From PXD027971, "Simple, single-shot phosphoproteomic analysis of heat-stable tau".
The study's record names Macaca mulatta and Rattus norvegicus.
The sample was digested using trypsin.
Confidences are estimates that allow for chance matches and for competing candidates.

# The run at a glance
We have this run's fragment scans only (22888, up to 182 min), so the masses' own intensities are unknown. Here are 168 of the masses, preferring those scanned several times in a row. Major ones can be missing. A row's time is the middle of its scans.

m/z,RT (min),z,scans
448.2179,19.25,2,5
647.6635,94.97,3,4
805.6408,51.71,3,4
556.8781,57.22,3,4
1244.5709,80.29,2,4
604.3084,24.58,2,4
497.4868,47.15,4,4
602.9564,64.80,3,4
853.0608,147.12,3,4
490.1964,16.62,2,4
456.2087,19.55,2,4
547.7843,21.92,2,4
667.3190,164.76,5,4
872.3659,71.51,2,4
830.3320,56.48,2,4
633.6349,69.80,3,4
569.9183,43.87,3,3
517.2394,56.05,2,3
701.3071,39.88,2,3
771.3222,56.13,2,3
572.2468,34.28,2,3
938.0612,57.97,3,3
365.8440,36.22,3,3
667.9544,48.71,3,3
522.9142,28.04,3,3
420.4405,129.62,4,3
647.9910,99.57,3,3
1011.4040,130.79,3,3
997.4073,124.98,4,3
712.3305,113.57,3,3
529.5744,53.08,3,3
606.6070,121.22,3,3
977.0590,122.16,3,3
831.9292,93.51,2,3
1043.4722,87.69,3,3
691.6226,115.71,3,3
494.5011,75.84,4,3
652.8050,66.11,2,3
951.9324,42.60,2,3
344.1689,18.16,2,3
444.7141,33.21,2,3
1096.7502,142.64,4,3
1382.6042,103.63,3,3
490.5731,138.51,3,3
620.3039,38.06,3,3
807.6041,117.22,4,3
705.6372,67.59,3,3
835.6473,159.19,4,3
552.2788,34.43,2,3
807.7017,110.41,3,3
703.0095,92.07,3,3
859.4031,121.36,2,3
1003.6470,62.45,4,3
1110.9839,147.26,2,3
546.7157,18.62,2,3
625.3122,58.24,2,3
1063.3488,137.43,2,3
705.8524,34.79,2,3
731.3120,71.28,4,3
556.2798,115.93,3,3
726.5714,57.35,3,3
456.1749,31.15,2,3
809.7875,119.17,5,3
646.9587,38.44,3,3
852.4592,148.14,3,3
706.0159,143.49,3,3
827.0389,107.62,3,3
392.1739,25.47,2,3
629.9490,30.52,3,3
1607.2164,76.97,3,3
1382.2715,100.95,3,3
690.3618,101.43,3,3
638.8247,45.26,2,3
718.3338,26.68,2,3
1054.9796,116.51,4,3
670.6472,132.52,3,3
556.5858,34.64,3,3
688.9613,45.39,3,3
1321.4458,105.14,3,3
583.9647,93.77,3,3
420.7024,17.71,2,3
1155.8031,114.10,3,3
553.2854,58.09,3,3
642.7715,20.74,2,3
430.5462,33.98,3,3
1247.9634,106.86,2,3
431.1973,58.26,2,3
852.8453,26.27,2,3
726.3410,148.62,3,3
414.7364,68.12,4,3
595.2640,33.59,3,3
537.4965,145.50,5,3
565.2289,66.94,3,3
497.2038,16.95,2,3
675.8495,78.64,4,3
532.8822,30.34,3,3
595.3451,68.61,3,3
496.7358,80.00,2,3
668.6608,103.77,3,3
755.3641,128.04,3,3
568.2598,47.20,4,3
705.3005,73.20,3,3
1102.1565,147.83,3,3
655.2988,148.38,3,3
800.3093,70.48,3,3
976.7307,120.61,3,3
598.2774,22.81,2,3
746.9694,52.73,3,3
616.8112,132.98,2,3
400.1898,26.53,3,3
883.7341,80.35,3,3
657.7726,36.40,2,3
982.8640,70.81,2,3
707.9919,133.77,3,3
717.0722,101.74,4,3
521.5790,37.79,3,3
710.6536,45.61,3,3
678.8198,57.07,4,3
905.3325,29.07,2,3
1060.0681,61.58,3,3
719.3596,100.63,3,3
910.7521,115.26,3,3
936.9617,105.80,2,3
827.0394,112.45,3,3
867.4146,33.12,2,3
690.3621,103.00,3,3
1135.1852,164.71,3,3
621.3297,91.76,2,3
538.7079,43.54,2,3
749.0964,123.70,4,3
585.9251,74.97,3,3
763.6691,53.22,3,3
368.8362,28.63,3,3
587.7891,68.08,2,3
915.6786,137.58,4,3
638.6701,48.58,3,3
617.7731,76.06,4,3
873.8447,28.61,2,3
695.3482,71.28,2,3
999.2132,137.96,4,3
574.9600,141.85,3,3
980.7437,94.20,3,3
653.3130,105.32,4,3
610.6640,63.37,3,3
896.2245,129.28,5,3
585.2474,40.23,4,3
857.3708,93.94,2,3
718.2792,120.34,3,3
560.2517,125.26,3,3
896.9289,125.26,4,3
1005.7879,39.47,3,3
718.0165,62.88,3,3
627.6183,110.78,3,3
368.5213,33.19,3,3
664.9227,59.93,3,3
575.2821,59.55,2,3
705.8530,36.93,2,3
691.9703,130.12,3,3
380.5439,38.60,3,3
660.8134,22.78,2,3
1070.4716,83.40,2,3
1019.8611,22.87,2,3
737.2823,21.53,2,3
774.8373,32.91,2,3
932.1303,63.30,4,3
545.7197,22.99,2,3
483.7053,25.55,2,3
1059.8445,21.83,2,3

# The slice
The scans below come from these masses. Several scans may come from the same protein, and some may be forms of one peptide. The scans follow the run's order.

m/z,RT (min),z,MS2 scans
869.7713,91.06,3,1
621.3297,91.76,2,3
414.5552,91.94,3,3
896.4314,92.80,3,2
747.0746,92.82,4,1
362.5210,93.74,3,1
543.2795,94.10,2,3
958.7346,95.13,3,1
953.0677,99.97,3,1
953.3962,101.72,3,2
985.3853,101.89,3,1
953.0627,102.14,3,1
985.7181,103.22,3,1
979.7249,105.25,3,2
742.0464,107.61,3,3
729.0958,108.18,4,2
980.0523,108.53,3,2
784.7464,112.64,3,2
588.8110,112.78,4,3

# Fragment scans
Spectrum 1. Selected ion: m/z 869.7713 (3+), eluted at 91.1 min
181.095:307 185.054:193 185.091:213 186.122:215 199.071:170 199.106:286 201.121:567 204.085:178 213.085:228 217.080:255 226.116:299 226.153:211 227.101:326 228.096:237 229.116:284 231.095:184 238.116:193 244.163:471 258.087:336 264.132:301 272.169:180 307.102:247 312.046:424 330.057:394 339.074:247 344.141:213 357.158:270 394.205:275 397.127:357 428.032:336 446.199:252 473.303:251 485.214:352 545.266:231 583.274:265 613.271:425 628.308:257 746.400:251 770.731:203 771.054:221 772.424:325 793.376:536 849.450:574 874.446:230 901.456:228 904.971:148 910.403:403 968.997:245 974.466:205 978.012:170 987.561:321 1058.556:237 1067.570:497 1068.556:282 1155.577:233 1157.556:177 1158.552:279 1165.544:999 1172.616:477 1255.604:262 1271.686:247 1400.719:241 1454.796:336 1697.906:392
Match: EPAPC[Carbamidomethyl]VQQPTVEVNALQTGDKTPK
Confidence in the match: very likely, 90%
Competing matches: none found
Fragment annotation: a2 (199.106), y2-18 (226.153), b2 (227.101), y2 (244.163), internal PC[Carbamidomethyl]V (357.158), y4 (473.303), internal PC[Carbamidomethyl]VQ (485.214), internal PC[Carbamidomethyl]VQQ (613.271), y7 (746.400), y16^2+ (849.450), y8 (874.446), y17-17^2+ (904.971), b8 (910.403), y18-17^2+ (968.997), y10 (1058.556), y21^2+ (1155.577), y11 (1172.616), y12 (1271.686), y13 (1400.719), y16 (1697.906)

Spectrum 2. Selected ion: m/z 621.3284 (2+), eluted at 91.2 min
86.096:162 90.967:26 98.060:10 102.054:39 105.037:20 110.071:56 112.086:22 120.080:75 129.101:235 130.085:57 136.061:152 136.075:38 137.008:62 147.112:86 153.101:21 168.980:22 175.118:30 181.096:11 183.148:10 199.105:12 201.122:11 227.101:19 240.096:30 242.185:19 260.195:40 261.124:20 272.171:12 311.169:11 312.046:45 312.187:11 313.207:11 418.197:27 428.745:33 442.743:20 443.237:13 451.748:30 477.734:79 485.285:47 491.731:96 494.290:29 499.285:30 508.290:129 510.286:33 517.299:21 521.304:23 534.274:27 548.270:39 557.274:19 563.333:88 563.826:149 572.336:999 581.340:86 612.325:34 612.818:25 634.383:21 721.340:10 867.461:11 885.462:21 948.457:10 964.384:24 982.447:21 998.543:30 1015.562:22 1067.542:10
Match: RRQS[Phospho]LGGFLK
Confidence in the match: near certain, 99%
Competing matches: none found
Fragment annotation: L/I immonium (86.096), R-17 immonium (112.086), F immonium (120.080), y1-18 (129.101), y1-17 (130.085), y1 (147.112), y2-18 (242.185), y2 (260.195), b5-98^2+ (312.187), b2 (313.207), b7^2+ (418.197), b8-98^2+ (442.743), b8^2+ (491.731), y9-98^2+ (494.290), b9-98^2+ (499.285), b4-98 (510.286), y5 (521.304), y9-18^2+ (534.274), b9^2+ (548.270), parent-98^2+ (572.336), parent-18^2+ (612.325), y6 (634.383), b5 (721.340), b8 (982.447)

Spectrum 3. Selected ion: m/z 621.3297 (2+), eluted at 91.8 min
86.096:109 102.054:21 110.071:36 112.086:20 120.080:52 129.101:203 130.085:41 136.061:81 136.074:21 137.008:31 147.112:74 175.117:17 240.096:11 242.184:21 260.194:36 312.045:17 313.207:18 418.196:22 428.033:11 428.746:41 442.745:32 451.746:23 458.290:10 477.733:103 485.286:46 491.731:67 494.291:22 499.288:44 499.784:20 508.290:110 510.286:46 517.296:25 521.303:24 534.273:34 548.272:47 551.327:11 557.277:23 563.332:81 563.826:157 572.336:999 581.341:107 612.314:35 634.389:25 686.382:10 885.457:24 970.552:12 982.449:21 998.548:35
The same precursor as scan 2. Shared peaks include scan 2's b7^2+, b8, b8^2+, b9^2+, y1, y2, y5 and y6.
Match: RRQS[Phospho]LGGFLK
Confidence in the match: near certain, 99%
Competing matches: none found
Fragment annotation: L/I immonium (86.096), R-17 immonium (112.086), F immonium (120.080), y1-18 (129.101), y1-17 (130.085), y1 (147.112), y2-18 (242.184), y2 (260.194), b2 (313.207), b7^2+ (418.196), b8-98^2+ (442.745), b8^2+ (491.731), y9-98^2+ (494.291), b9-98^2+ (499.288), b4-98 (510.286), y5 (521.303), y9-18^2+ (534.273), b9^2+ (548.272), parent-98^2+ (572.336), parent-18^2+ (612.314), y6 (634.389), b8 (982.449)

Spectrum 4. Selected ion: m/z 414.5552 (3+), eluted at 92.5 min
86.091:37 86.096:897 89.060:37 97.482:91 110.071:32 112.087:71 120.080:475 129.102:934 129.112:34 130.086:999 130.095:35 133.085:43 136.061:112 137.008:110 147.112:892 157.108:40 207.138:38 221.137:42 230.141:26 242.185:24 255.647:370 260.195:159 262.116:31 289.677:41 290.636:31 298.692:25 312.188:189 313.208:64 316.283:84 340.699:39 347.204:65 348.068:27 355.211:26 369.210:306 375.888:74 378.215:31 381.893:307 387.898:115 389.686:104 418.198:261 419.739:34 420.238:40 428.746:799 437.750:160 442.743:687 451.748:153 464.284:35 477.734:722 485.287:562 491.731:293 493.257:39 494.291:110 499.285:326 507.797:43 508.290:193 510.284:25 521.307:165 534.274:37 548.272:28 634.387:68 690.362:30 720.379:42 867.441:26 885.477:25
The same neutral mass as scan 3, at another charge. The peaks in common include scan 3's b2, b7^2+, b8^2+, b9^2+, y1, y2, y5 and y6.
Match: RRQS[Phospho]LGGFLK
Confidence in the match: near certain, 99%
Competing matches: none found
Fragment annotation: L/I immonium (86.096), R-17 immonium (112.087), F immonium (120.080), y1-18 (129.102), a1 (129.112), y1-17 (130.086), y1 (147.112), b2^2+ (157.108), b3^2+ (221.137), y2-18 (242.185), b4-98^2+ (255.647), y2 (260.195), internal GGF (262.116), b5-98^2+ (312.188), b2 (313.208), b6-98^2+ (340.699), b7-98^2+ (369.210), parent-98^3+ (381.893), b6^2+ (389.686), b7^2+ (418.198), b8-98^2+ (442.743), y4 (464.284), b8^2+ (491.731), y9-98^2+ (494.291), b9-98^2+ (499.285), b4-98 (510.284), y5 (521.307), y9-18^2+ (534.274), b9^2+ (548.272), y6 (634.387)

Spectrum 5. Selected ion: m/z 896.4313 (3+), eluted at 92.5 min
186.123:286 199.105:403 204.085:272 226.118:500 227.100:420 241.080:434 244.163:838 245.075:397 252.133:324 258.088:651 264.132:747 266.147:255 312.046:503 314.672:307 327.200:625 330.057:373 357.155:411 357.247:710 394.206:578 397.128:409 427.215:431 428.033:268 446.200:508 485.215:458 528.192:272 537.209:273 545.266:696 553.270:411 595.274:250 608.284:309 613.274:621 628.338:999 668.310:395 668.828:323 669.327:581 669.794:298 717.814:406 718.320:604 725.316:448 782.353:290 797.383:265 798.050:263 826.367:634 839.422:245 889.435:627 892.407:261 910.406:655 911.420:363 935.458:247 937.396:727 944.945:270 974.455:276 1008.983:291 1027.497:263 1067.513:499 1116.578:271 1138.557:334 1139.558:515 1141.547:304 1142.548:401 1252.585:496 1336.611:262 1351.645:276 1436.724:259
Against scan 1, this peptide measures about 79.98 Da heavier. Recurring here: scan 1's b2, b8 and y2. Shifted by that mass: scan 1's y4 to 553.270, y7 to 826.367, y10 to 1138.557, y11 to 1252.585, y12 to 1351.645.
Match: EPAPC[Carbamidomethyl]VQQPTVEVNALQTGDKT[Phospho]PK
Confidence in the match: near certain, 99%
Competing matches: none found
Fragment annotation: a2 (199.105), y3-18^2+ (204.085), b2 (227.100), y2 (244.163), internal PAP (266.147), y3-98 (327.200), internal PC[Carbamidomethyl]V (357.155), internal PTVE (427.215), internal PC[Carbamidomethyl]VQ (485.215), b5-18 (537.209), y4 (553.270), internal PC[Carbamidomethyl]VQQ (613.274), y5 (668.310), y6 (725.316), b7 (782.353), y21^3+ (797.383), y7 (826.367), y16^2+ (889.435), b8-18 (892.407), b8 (910.406), y8-17 (937.396), y17-17^2+ (944.945), y18-17^2+ (1008.983), y9 (1067.513), y10 (1138.557), y11 (1252.585), b12 (1336.611), y12 (1351.645)

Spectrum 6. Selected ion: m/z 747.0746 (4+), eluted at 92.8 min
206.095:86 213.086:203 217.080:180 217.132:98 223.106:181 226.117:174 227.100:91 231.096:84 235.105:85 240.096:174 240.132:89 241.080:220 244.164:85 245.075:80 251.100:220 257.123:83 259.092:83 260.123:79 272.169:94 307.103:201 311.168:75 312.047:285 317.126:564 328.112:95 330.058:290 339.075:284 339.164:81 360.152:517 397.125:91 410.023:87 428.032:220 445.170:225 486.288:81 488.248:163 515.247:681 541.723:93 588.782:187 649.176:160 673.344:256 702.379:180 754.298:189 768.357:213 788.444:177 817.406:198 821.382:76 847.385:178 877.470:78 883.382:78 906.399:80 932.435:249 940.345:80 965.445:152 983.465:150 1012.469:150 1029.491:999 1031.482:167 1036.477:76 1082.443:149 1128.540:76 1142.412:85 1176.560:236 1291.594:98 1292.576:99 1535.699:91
Match: MGQAGS[Phospho]TISNSHAQPFDFPDDNQNAKK
Confidence in the match: long shot, 30%
Competing matches: MGQAGSTIS[Phospho]NSHAQPFDFPDDNQNAKK, long shot, 25%; MGQAGST[Phospho]ISNSHAQPFDFPDDNQNAKK, long shot, 15%; MGQAGSTISNS[Phospho]HAQPFDFPDDNQNAKK, long shot, 15%
Positional isomers that this scan does not fully resolve.
Fragment annotation (top candidate): internal GQA (257.123), b3 (317.126), internal PDD (328.112), internal PFD (360.152), y9^2+ (515.247), y10^2+ (588.782), y6 (702.379), y13^2+ (768.357), y7 (817.406), y8 (932.435), y9-17 (1012.469), y9 (1029.491), y10 (1176.560), y11 (1291.594), y13 (1535.699)

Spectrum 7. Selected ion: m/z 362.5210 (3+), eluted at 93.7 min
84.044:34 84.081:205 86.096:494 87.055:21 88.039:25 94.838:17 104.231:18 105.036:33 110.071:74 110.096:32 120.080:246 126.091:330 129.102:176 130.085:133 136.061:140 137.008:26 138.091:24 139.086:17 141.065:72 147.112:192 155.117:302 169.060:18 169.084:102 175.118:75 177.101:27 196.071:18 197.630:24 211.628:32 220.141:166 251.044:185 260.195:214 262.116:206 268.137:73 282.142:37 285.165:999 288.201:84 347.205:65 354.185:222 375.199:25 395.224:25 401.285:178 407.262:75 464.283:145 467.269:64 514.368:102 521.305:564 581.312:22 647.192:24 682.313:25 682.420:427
Compared with scan 2, the neutral mass is about 156.10 Da lighter. Shared peaks include scan 2's y1, y2 and y5.
Match: RQS[Phospho]LGGFLK
Confidence in the match: near certain, 99%
Competing matches: none found
Fragment annotation: Q-17 immonium (84.044), K-17 immonium (84.081), L/I immonium (86.096), F immonium (120.080), y1-18 (129.102), y1-17 (130.085), y1 (147.112), y2 (260.195), internal GGF (262.116), b2-17 (268.137), b2 (285.165), b3-98 (354.185), internal LGGF (375.199), y3 (407.262), y4 (464.283), b4-98 (467.269), y5 (521.305), b6-98 (581.312)

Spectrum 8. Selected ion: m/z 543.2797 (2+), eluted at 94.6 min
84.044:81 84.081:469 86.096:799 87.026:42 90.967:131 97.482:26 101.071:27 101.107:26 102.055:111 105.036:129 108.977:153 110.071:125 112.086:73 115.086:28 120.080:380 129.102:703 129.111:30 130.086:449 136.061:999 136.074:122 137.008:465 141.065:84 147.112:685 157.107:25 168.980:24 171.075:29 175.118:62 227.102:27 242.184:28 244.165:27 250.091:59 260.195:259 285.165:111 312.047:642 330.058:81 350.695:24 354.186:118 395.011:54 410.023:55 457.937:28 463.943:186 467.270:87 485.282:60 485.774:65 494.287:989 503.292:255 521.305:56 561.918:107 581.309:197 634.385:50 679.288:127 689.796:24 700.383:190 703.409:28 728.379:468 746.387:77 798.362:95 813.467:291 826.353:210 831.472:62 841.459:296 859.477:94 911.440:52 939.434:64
Same neutral mass as scan 7, in a different charge state. Recurring here: that scan's b2, y1, y2 and y5.
Match: RQS[Phospho]LGGFLK
Confidence in the match: near certain, 99%
Competing matches: none found
Fragment annotation: Q-17 immonium (84.044), K-17 immonium (84.081), L/I immonium (86.096), Q immonium (101.071), K immonium (101.107), R-17 immonium (112.086), F immonium (120.080), y1-18 (129.102), a1 (129.111), y1-17 (130.086), y1 (147.112), y2-18 (242.184), y2 (260.195), b2 (285.165), b3-98 (354.186), b4-98 (467.270), parent-98^2+ (494.287), y5 (521.305), b6-98 (581.309), y6 (634.385), b6 (679.288), y7-98 (703.409), b7-98 (728.379), a7 (798.362), b7 (826.353), y8-98 (831.472), b8-98 (841.459), y8-18 (911.440), b8 (939.434)

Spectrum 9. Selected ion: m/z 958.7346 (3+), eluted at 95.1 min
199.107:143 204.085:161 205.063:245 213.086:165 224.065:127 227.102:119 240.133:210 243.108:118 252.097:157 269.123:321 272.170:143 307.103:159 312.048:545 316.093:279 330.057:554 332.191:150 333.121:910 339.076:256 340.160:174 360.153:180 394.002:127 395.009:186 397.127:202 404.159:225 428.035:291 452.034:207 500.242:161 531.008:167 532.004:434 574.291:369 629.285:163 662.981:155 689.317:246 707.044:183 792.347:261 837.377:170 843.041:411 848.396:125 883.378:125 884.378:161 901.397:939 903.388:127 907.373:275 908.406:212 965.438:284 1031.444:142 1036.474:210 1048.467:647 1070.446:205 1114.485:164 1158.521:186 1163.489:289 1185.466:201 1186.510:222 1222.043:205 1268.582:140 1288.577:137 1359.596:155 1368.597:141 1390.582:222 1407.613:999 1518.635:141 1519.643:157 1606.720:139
Match: M[Oxidation]GQAGSTIS[Phospho]NSHAQPFDFPDDNQNAK with an M+1 precursor
Confidence in the match: long shot, 30%
Competing matches: M[Oxidation]GQAGSTISNS[Phospho]HAQPFDFPDDNQNAK with an M+1 precursor, long shot, 25%; M[Oxidation]GQAGST[Phospho]ISNSHAQPFDFPDDNQNAK with an M+1 precursor, long shot, 20%; M[Oxidation]GQAGS[Phospho]TISNSHAQPFDFPDDNQNAK with an M+1 precursor, long shot, 10%
Positional isomers that this scan does not fully resolve.
Fragment annotation (top candidate): b2 (205.063), internal PD (213.086), internal NQ (243.108), b3-64 (269.123), b3-17 (316.093), y3 (332.191), b3 (333.121), b4-64 (340.160), internal PFD (360.153), b4 (404.159), y5 (574.291), y6 (689.317), y8-18 (883.378), y8-17 (884.378), y8 (901.397), y9-17 (1031.444), y9 (1048.467), y10 (1163.489), y23-98^2+ (1222.043), b14-98 (1368.597), y12-17 (1390.582), y12 (1407.613), y13-17 (1518.635), y13-17 iso1 (1519.643), y14 (1606.720)

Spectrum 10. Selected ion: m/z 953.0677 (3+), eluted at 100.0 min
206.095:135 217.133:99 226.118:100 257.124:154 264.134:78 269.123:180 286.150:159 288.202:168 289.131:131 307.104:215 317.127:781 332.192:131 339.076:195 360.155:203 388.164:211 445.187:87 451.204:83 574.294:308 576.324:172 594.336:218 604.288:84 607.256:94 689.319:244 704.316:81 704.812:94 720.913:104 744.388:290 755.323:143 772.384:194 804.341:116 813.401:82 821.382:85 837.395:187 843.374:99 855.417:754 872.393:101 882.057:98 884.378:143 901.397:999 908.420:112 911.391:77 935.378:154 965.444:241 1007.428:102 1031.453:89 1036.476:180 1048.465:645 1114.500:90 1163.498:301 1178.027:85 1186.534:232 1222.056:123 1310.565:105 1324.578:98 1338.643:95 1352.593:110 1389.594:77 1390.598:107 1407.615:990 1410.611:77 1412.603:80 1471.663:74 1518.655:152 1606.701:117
Match: MGQAGSTIS[Phospho]NSHAQPFDFPDDNQNAK
Confidence in the match: likely, 65%
Competing matches: MGQAGSTISNS[Phospho]HAQPFDFPDDNQNAK, long shot, 25%; MGQAGST[Phospho]ISNSHAQPFDFPDDNQNAK, long shot, 5%
Positional isomers that this scan does not fully resolve.
Fragment annotation (top candidate): internal QP (226.118), internal GQA (257.124), a3 (289.131), b3 (317.127), y3 (332.192), internal PFD (360.155), b4 (388.164), b5 (445.187), y8^2+ (451.204), y5 (574.294), y6 (689.319), y12^2+ (704.316), y12^2+ iso1 (704.812), y7 (804.341), y15^2+ (872.393), y8-17 (884.378), y8 (901.397), y18-98^2+ (1007.428), y9-17 (1031.453), y9 (1048.465), y20-98^2+ (1114.500), y10 (1163.498), y22-98^2+ (1186.534), y23-98^2+ (1222.056), y11 (1310.565), b14-98 (1352.593), y12-18 (1389.594), y12-17 (1390.598), y12 (1407.615), y13-17 (1518.655), y14 (1606.701)

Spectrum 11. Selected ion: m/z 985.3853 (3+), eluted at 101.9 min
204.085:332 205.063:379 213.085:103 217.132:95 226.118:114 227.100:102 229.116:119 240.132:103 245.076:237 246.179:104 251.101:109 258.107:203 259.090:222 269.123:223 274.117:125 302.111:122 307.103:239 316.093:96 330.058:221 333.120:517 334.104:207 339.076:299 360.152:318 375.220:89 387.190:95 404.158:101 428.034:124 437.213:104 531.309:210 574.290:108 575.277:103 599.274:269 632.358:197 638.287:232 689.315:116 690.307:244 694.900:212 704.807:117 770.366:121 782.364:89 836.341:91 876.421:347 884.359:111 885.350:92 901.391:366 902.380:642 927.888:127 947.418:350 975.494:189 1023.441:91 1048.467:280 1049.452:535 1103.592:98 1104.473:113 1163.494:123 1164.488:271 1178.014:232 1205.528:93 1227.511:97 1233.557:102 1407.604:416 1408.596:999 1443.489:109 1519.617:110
Match: M[Oxidation]GQAGS[Phospho]T[Phospho]ISNSHAQPFDFPDDN[Deamidated]QNAK
Confidence in the match: long shot, 25%
Competing matches: M[Oxidation]GQAGS[Phospho]T[Phospho]ISNSHAQPFDFPDDNQN[Deamidated]AK, long shot, 20%; M[Oxidation]GQAGS[Phospho]TIS[Phospho]NSHAQPFDFPDDNQNAK with an M+1 precursor, long shot, 10%; M[Oxidation]GQAGSTIS[Phospho]NS[Phospho]HAQPFDFPDDNQNAK with an M+1 precursor, long shot, 5%
Fragment annotation (top candidate): b2 (205.063), b3-64 (269.123), b3-17 (316.093), b3 (333.120), internal PFD (360.152), b4 (404.158), y5 (575.277), y6 (690.307), y12^2+ (704.807), y8-18 (884.359), y8-17 (885.350), y8 (902.380), y9 (1049.452), y10 (1164.488), y12 (1408.596), y13-17 (1519.617)

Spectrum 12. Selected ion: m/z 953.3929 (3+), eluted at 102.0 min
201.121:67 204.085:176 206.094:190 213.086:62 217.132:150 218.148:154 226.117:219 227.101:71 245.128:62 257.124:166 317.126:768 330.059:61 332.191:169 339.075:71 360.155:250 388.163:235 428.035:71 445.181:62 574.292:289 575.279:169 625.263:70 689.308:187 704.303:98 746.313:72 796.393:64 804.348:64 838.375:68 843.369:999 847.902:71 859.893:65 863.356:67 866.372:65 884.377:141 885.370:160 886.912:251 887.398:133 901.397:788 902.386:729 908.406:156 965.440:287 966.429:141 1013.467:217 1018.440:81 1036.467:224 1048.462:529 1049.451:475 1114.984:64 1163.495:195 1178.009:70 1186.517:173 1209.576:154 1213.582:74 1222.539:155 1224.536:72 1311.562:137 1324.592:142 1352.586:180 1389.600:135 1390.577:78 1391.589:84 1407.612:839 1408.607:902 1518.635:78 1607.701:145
Match: MGQAGSTISNS[Phospho]HAQ[Deamidated]PFDFPDDNQNAK
Confidence in the match: long shot, 20%
Competing matches: MGQAGSTISNS[Phospho]HAQPFDFPDDNQNAK with an M+1 precursor, long shot, 20%; MGQAGSTIS[Phospho]NSHAQPFDFPDDNQNAK with an M+1 precursor, long shot, 15%; MGQAGST[Phospho]ISNSHAQPFDFPDDNQNAK with an M+1 precursor, long shot, 15%
Fragment annotation (top candidate): y2-17 (201.121), y2 (218.148), internal GQA (257.124), b3 (317.126), y3 (332.191), internal PFD (360.155), b4 (388.163), b5 (445.181), y5 (574.292), y6 (689.308), y12^2+ (704.303), y7 (804.348), y8-17 (884.377), y8 (901.397), y9 (1048.462), y20-98^2+ (1114.984), y10 (1163.495), y23-98^2+ (1222.539), b13-98 (1224.536), y12-18 (1389.600), y12-17 (1390.577), y12-17 iso1 (1391.589), y12 (1407.612), y12 iso1 (1408.607), y13-18 (1518.635), y14 (1607.701)

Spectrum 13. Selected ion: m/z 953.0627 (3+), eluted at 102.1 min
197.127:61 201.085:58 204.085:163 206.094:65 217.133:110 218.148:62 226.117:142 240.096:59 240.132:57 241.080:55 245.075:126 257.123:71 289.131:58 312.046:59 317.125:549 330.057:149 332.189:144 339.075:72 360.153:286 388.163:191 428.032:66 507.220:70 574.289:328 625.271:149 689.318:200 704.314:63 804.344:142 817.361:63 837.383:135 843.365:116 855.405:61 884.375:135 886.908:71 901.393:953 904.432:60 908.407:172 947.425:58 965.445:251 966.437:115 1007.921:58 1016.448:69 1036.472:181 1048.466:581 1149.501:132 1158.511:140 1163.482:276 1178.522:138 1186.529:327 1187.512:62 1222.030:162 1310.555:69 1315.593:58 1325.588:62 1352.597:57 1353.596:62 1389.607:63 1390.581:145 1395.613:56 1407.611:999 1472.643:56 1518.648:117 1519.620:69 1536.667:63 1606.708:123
Match: MGQAGS[Phospho]TISNSHAQPFDFPDDNQNAK
Confidence in the match: long shot, 35%
Competing matches: MGQAGST[Phospho]ISNSHAQPFDFPDDNQNAK, long shot, 20%; MGQAGSTISNS[Phospho]HAQPFDFPDDNQNAK, long shot, 20%; MGQAGSTIS[Phospho]NSHAQPFDFPDDNQNAK, long shot, 15%
Positional isomers that this scan does not fully resolve.
Fragment annotation (top candidate): y2 (218.148), internal QP (226.117), internal GQA (257.123), a3 (289.131), b3 (317.125), y3 (332.189), internal PFD (360.153), b4 (388.163), internal PFDF (507.220), y5 (574.289), y6 (689.318), y12^2+ (704.314), y7 (804.344), y8-17 (884.375), y8 (901.393), y18-17^2+ (1007.921), y18^2+ (1016.448), y9 (1048.466), y10 (1163.482), y22-98^2+ (1186.529), y23-98^2+ (1222.030), y11 (1310.555), b14-98 (1352.597), b14-98 iso1 (1353.596), y12-18 (1389.607), y12-17 (1390.581), y12 (1407.611), y13-17 (1518.648), y14 (1606.708)

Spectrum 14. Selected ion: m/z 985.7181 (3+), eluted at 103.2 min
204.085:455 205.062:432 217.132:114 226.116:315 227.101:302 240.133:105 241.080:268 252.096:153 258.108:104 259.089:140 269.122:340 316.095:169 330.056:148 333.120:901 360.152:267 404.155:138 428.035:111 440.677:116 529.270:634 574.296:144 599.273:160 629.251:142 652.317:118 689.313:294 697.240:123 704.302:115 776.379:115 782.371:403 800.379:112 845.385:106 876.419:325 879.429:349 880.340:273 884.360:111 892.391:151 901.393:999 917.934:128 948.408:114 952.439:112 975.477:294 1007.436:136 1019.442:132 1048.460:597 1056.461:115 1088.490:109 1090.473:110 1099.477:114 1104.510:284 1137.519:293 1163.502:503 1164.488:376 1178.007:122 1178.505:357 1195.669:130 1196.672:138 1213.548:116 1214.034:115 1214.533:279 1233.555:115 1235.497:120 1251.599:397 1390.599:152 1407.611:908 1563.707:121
Match: M[Oxidation]GQAGS[Phospho]TIS[Phospho]NSHAQPFDFPDDNQNAK with an M+2 precursor
Confidence in the match: long shot, 30%
Competing matches: M[Oxidation]GQAGS[Phospho]TISNS[Phospho]HAQPFDFPDDNQNAK with an M+2 precursor, long shot, 20%; M[Oxidation]GQAGST[Phospho]ISNS[Phospho]HAQPFDFPDDNQNAK with an M+2 precursor, long shot, 15%; M[Oxidation]GQAGST[Phospho]IS[Phospho]NSHAQPFDFPDDNQNAK with an M+2 precursor, long shot, 15%
Positional isomers that this scan does not fully resolve.
Fragment annotation (top candidate): b2 (205.062), b3-64 (269.122), b3-17 (316.095), b3 (333.120), internal PFD (360.152), b4 (404.155), y5 (574.296), y6 (689.313), y12^2+ (704.302), y8-17 (884.360), y8 (901.393), y18-98^2+ (1007.436), y9 (1048.460), y12 (1407.611)

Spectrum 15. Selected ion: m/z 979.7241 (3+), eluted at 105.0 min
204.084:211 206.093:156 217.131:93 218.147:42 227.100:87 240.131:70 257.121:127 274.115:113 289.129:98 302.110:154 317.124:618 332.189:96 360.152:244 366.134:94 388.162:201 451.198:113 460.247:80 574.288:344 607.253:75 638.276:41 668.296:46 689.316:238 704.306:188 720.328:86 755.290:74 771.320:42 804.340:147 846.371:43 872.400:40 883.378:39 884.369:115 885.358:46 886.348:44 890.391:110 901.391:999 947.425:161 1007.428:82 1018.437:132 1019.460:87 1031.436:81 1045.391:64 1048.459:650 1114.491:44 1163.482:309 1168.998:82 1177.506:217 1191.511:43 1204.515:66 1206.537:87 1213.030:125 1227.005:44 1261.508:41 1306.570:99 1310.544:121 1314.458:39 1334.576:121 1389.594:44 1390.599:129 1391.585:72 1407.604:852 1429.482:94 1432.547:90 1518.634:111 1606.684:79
Match: MGQAGS[Phospho]TIS[Phospho]NSHAQPFDFPDDNQNAK
Confidence in the match: toss-up, 55%
Competing matches: MGQAGS[Phospho]TISNS[Phospho]HAQPFDFPDDNQNAK, long shot, 30%
Positional isomers that this scan does not fully resolve.
Fragment annotation (top candidate): y2 (218.147), internal GQA (257.121), a3 (289.129), b3 (317.124), y3 (332.189), internal PFD (360.152), b4 (388.162), y8^2+ (451.198), y4 (460.247), y5 (574.288), y6 (689.316), y12^2+ (704.306), y7 (804.340), y8-18 (883.378), y8-17 (884.369), y8 (901.391), y18-98^2+ (1007.428), y9-17 (1031.436), y9 (1048.459), y20-98^2+ (1114.491), y10 (1163.482), y11 (1310.544), y12-18 (1389.594), y12 (1407.604), b14-98 (1432.547), y13-17 (1518.634), y14 (1606.684)

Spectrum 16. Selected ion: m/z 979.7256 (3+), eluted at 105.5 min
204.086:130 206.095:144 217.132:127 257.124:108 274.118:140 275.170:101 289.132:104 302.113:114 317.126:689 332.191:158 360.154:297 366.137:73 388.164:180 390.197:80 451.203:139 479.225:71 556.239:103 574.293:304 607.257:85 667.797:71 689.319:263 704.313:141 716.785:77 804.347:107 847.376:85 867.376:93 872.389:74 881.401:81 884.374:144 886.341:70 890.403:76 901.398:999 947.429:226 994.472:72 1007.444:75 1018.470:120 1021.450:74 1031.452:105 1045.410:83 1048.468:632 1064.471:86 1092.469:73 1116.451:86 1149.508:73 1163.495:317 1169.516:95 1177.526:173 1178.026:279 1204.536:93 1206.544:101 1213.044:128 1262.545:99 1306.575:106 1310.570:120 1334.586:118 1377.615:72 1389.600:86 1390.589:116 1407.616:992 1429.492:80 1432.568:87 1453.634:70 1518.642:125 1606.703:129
Match: MGQAGS[Phospho]TIS[Phospho]NSHAQPFDFPDDNQNAK
Confidence in the match: toss-up, 45%
Competing matches: MGQAGST[Phospho]IS[Phospho]NSHAQPFDFPDDNQNAK, long shot, 25%; MGQAGS[Phospho]TISNS[Phospho]HAQPFDFPDDNQNAK, long shot, 15%; MGQAGST[Phospho]ISNS[Phospho]HAQPFDFPDDNQNAK, long shot, 10%
Positional isomers that this scan does not fully resolve.
Fragment annotation (top candidate): internal GQA (257.124), a3 (289.132), b3 (317.126), y3 (332.191), internal PFD (360.154), b4 (388.164), y8^2+ (451.203), y5 (574.293), y6 (689.319), y12^2+ (704.313), b14-98^2+ (716.785), y7 (804.347), y15^2+ (872.389), y8-17 (884.374), y8 (901.398), y18-98^2+ (1007.444), y9 (1048.468), y10 (1163.495), y11 (1310.570), y12-18 (1389.600), y12-17 (1390.589), y12 (1407.616), b14-98 (1432.568), y13-17 (1518.642), y14 (1606.703)

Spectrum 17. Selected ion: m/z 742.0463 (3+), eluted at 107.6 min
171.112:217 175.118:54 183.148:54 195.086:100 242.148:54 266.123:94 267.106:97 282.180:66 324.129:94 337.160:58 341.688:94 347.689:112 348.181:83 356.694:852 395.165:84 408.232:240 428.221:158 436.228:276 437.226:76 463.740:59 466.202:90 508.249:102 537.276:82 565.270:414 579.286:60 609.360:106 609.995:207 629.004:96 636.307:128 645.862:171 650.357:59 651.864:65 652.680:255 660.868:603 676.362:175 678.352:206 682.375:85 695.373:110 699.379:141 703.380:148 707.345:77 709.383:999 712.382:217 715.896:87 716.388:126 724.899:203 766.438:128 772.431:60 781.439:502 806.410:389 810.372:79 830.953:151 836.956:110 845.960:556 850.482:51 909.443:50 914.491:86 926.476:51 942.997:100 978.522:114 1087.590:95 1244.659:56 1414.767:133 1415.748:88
Match: VAAGHELQPLAIVDQRPS[Phospho]SR
Confidence in the match: toss-up, 50%
Competing matches: VAAGHELQPLAIVDQRPSS[Phospho]R, toss-up, 50%
Positional isomers that this scan does not fully resolve.
Fragment annotation (top candidate): b2 (171.112), y1 (175.118), internal GH (195.086), b3 (242.148), internal AGH (266.123), internal HE (267.106), internal PLA (282.180), internal GHE (324.129), internal AAGH (337.160), y6-98^2+ (356.694), internal AGHE (395.165), a5 (408.232), y4-98 (428.221), b5 (436.228), y8-98^2+ (463.740), internal HELQ (508.249), a6 (537.276), b6 (565.270), internal PLAIVD (609.360), a7 (650.357), y12-98^2+ (660.868), b7 (678.352), b14-17^2+ (699.379), parent-98^3+ (709.383), y6-98 (712.382), y13-98^2+ (724.899), y14-98^2+ (781.439), b8 (806.410), y15-98^2+ (845.960), y16-98^2+ (914.491), y8-98 (926.476), y17-98^2+ (942.997), y18-98^2+ (978.522), b11 (1087.590), b14 (1414.767)

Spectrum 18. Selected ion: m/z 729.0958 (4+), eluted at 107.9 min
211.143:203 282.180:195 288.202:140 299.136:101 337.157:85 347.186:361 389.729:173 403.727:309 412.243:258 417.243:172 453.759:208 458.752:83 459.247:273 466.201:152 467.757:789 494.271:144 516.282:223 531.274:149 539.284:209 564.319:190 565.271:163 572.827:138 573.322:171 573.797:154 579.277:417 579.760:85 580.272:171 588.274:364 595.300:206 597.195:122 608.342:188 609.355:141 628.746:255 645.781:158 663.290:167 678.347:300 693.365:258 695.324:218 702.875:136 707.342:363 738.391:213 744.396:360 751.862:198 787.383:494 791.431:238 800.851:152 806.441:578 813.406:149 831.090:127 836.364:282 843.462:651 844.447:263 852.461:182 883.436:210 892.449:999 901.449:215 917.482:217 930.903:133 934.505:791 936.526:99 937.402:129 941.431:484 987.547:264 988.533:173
Match: KVAAGHELQPLAIVDQRPS[Phospho]S[Phospho]RASS[Phospho]R
Confidence in the match: long shot, 30%
Competing matches: KVAAGHELQPLAIVDQRPSS[Phospho]RAS[Phospho]S[Phospho]R, long shot, 20%; KVAAGHELQPLAIVDQRPS[Phospho]SRAS[Phospho]S[Phospho]R, long shot, 15%; KVAAGHELQPLAIVDQRPS[Phospho]S[Phospho]RAS[Phospho]SR, long shot, 10%
Positional isomers that this scan does not fully resolve.
Fragment annotation (top candidate): b2-17 (211.143), b3-17 (282.180), internal AAGH (337.157), b7^2+ (347.186), b8^2+ (403.727), b9-18^2+ (458.752), b9-17^2+ (459.247), b9^2+ (467.757), b10^2+ (516.282), b6 (564.319), b11^2+ (572.827), b12^2+ (608.342), internal PLAIVD (609.355), b7 (693.365), y13-98^2+ (800.851), b8 (806.441), y14-98^2+ (836.364), b9-17 (917.482), b9 (934.505), y16-98^2+ (941.431)

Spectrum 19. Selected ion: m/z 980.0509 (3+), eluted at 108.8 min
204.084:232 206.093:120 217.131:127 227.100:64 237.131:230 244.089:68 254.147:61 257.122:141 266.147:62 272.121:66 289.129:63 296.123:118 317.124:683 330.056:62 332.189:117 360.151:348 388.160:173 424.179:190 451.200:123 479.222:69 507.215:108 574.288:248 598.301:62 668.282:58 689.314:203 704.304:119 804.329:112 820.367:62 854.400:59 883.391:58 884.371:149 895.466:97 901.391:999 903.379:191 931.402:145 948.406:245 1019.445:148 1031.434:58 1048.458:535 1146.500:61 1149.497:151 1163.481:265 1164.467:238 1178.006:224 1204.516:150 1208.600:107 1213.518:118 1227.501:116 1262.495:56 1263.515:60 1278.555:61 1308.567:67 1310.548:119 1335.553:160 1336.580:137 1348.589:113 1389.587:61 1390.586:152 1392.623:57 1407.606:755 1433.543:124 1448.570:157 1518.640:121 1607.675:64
Match: MGQAGS[Phospho]T[Phospho]ISNSHAQ[Deamidated]PFDFPDDNQNAK
Confidence in the match: toss-up, 45%
Competing matches: MGQAGS[Phospho]T[Phospho]ISN[Deamidated]SHAQPFDFPDDNQNAK, long shot, 25%
Fragment annotation (top candidate): internal Q[Deamidated]P (227.100), internal GQA (257.122), a3 (289.129), b3 (317.124), y3 (332.189), internal PFD (360.151), b4 (388.160), y8^2+ (451.200), internal PFDF (507.215), y5 (574.288), y6 (689.314), y12^2+ (704.304), y8-17 (884.371), y8 (901.391), y9-17 (1031.434), y9 (1048.458), y10 (1163.481), y11 (1310.548), y12-18 (1389.587), y12-17 (1390.586), y12 (1407.606), b14-98 (1433.543), y13-18 (1518.640), y14 (1607.675)

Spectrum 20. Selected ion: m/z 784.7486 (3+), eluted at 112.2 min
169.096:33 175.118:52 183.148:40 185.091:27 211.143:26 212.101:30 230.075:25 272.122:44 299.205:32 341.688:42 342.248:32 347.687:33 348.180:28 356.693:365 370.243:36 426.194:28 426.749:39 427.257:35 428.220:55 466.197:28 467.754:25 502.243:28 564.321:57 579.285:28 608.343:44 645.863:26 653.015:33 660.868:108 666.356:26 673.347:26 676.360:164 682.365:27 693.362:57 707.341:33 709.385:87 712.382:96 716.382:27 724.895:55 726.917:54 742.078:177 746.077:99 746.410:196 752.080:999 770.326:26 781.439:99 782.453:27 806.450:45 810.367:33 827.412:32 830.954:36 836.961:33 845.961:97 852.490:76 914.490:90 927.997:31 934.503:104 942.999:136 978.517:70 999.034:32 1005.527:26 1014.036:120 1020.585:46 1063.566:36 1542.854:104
Match: KVAAGHELQPLAIVDQRPSS[Phospho]R
Confidence in the match: toss-up, 55%
Competing matches: KVAAGHELQPLAIVDQRPS[Phospho]SR, toss-up, 45%
Positional isomers that this scan does not fully resolve.
Fragment annotation (top candidate): y1 (175.118), internal PS (185.091), b2-17 (211.143), b3 (299.205), a4 (342.248), y6-98^2+ (356.693), b4 (370.243), y4-98 (428.220), b9^2+ (467.754), b6 (564.321), b12^2+ (608.343), y12-98^2+ (660.868), b7 (693.362), y6-98 (712.382), y13-98^2+ (724.895), parent-98^3+ (752.080), y14-98^2+ (781.439), b8 (806.450), y7-98 (827.412), y15-98^2+ (845.961), y16-98^2+ (914.490), b9 (934.503), y17-98^2+ (942.999), y18-98^2+ (978.517), y19-98^2+ (1014.036), y20-98^2+ (1063.566), b15 (1542.854)

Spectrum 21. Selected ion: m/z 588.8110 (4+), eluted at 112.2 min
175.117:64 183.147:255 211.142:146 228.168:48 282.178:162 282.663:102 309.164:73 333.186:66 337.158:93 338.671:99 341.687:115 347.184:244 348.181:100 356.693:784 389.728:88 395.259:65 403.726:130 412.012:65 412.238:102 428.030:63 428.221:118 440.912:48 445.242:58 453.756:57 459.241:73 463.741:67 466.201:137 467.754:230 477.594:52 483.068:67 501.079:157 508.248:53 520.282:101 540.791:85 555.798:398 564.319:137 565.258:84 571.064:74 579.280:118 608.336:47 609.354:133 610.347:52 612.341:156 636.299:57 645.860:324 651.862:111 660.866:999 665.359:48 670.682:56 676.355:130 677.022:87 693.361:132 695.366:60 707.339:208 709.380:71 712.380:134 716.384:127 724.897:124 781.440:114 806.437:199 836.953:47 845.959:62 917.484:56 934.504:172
Match: KVAAGHELQPLAIVDQRPSS[Phospho]R
Confidence in the match: toss-up, 60%
Competing matches: KVAAGHELQPLAIVDQRPS[Phospho]SR, long shot, 35%
Positional isomers that this scan does not fully resolve.
Fragment annotation (top candidate): y1 (175.117), b2-17 (211.142), b2 (228.168), b3-17 (282.178), b6^2+ (282.663), internal AAGH (337.158), b7-17^2+ (338.671), b7^2+ (347.184), y6-98^2+ (356.693), internal PLAI (395.259), b8^2+ (403.726), y4-98 (428.221), b9-17^2+ (459.241), y8-98^2+ (463.741), b9^2+ (467.754), internal HELQ (508.248), y9-98^2+ (520.282), y10-98^2+ (555.798), b6 (564.319), b12^2+ (608.336), internal PLAIVD (609.354), y11-98^2+ (612.341), y12-98^2+ (660.866), b7 (693.361), y6-98 (712.380), y13-98^2+ (724.897), y14-98^2+ (781.440), b8 (806.437), y15-98^2+ (845.959), b9 (934.504)

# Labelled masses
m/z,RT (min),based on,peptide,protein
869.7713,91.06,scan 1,EPAPC[Carbamidomethyl]VQQPTVEVNALQTGDKTPK,Bcas1
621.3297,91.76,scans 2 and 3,RRQS[Phospho]LGGFLK,Bcas1
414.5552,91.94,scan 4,RRQS[Phospho]LGGFLK,Bcas1
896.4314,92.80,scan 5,EPAPC[Carbamidomethyl]VQQPTVEVNALQTGDKT[Phospho]PK,Bcas1
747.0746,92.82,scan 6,MGQAGS[Phospho]TISNSHAQPFDFPDDNQNAKK (site uncertain),Gja1
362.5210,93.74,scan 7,RQS[Phospho]LGGFLK,Bcas1
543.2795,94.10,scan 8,RQS[Phospho]LGGFLK,Bcas1
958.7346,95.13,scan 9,M[Oxidation]GQAGSTIS[Phospho]NSHAQPFDFPDDNQNAK with an M+1 precursor (site uncertain),Gja1
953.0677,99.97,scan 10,MGQAGSTIS[Phospho]NSHAQPFDFPDDNQNAK (site uncertain),Gja1
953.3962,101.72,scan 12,MGQAGSTISNS[Phospho]HAQ[Deamidated]PFDFPDDNQNAK (only a guess),"Gja1, if the peptide is right"
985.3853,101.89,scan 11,M[Oxidation]GQAGS[Phospho]T[Phospho]ISNSHAQPFDFPDDN[Deamidated]QNAK (only a guess),"Gja1, if the peptide is right"
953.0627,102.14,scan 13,MGQAGS[Phospho]TISNSHAQPFDFPDDNQNAK (site uncertain),Gja1
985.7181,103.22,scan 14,M[Oxidation]GQAGS[Phospho]TIS[Phospho]NSHAQPFDFPDDNQNAK with an M+2 precursor (only a guess),"Gja1, if the peptide is right"
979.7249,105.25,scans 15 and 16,MGQAGS[Phospho]TIS[Phospho]NSHAQPFDFPDDNQNAK (site uncertain),Gja1
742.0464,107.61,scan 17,VAAGHELQPLAIVDQRPS[Phospho]SR (site uncertain),Gja1
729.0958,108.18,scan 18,KVAAGHELQPLAIVDQRPS[Phospho]S[Phospho]RASS[Phospho]R (only a guess),"Gja1, if the peptide is right"
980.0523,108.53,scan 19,MGQAGS[Phospho]T[Phospho]ISNSHAQ[Deamidated]PFDFPDDNQNAK (only a guess),"Gja1, if the peptide is right"
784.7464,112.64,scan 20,KVAAGHELQPLAIVDQRPSS[Phospho]R (site uncertain),Gja1
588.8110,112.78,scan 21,KVAAGHELQPLAIVDQRPSS[Phospho]R (site uncertain),Gja1

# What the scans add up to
- Scans 1, 2, 3, 4, 5, 7 and 8: 3 peptides of Breast carcinoma-amplified sequence 1 homolog (Bcas1, Q3ZB98, Rattus norvegicus). These scans cover residues 526-549 and 554-563 of its 589 residues.
- Scans 6, 9, 10, 13, 15, 16, 17, 20 and 21: 4 peptides of Gap junction alpha-1 protein (Gja1, P08050, Rattus norvegicus). These scans cover residues 320-366 of its 382 residues. Scans 11, 12, 14, 18 and 19 may belong here too.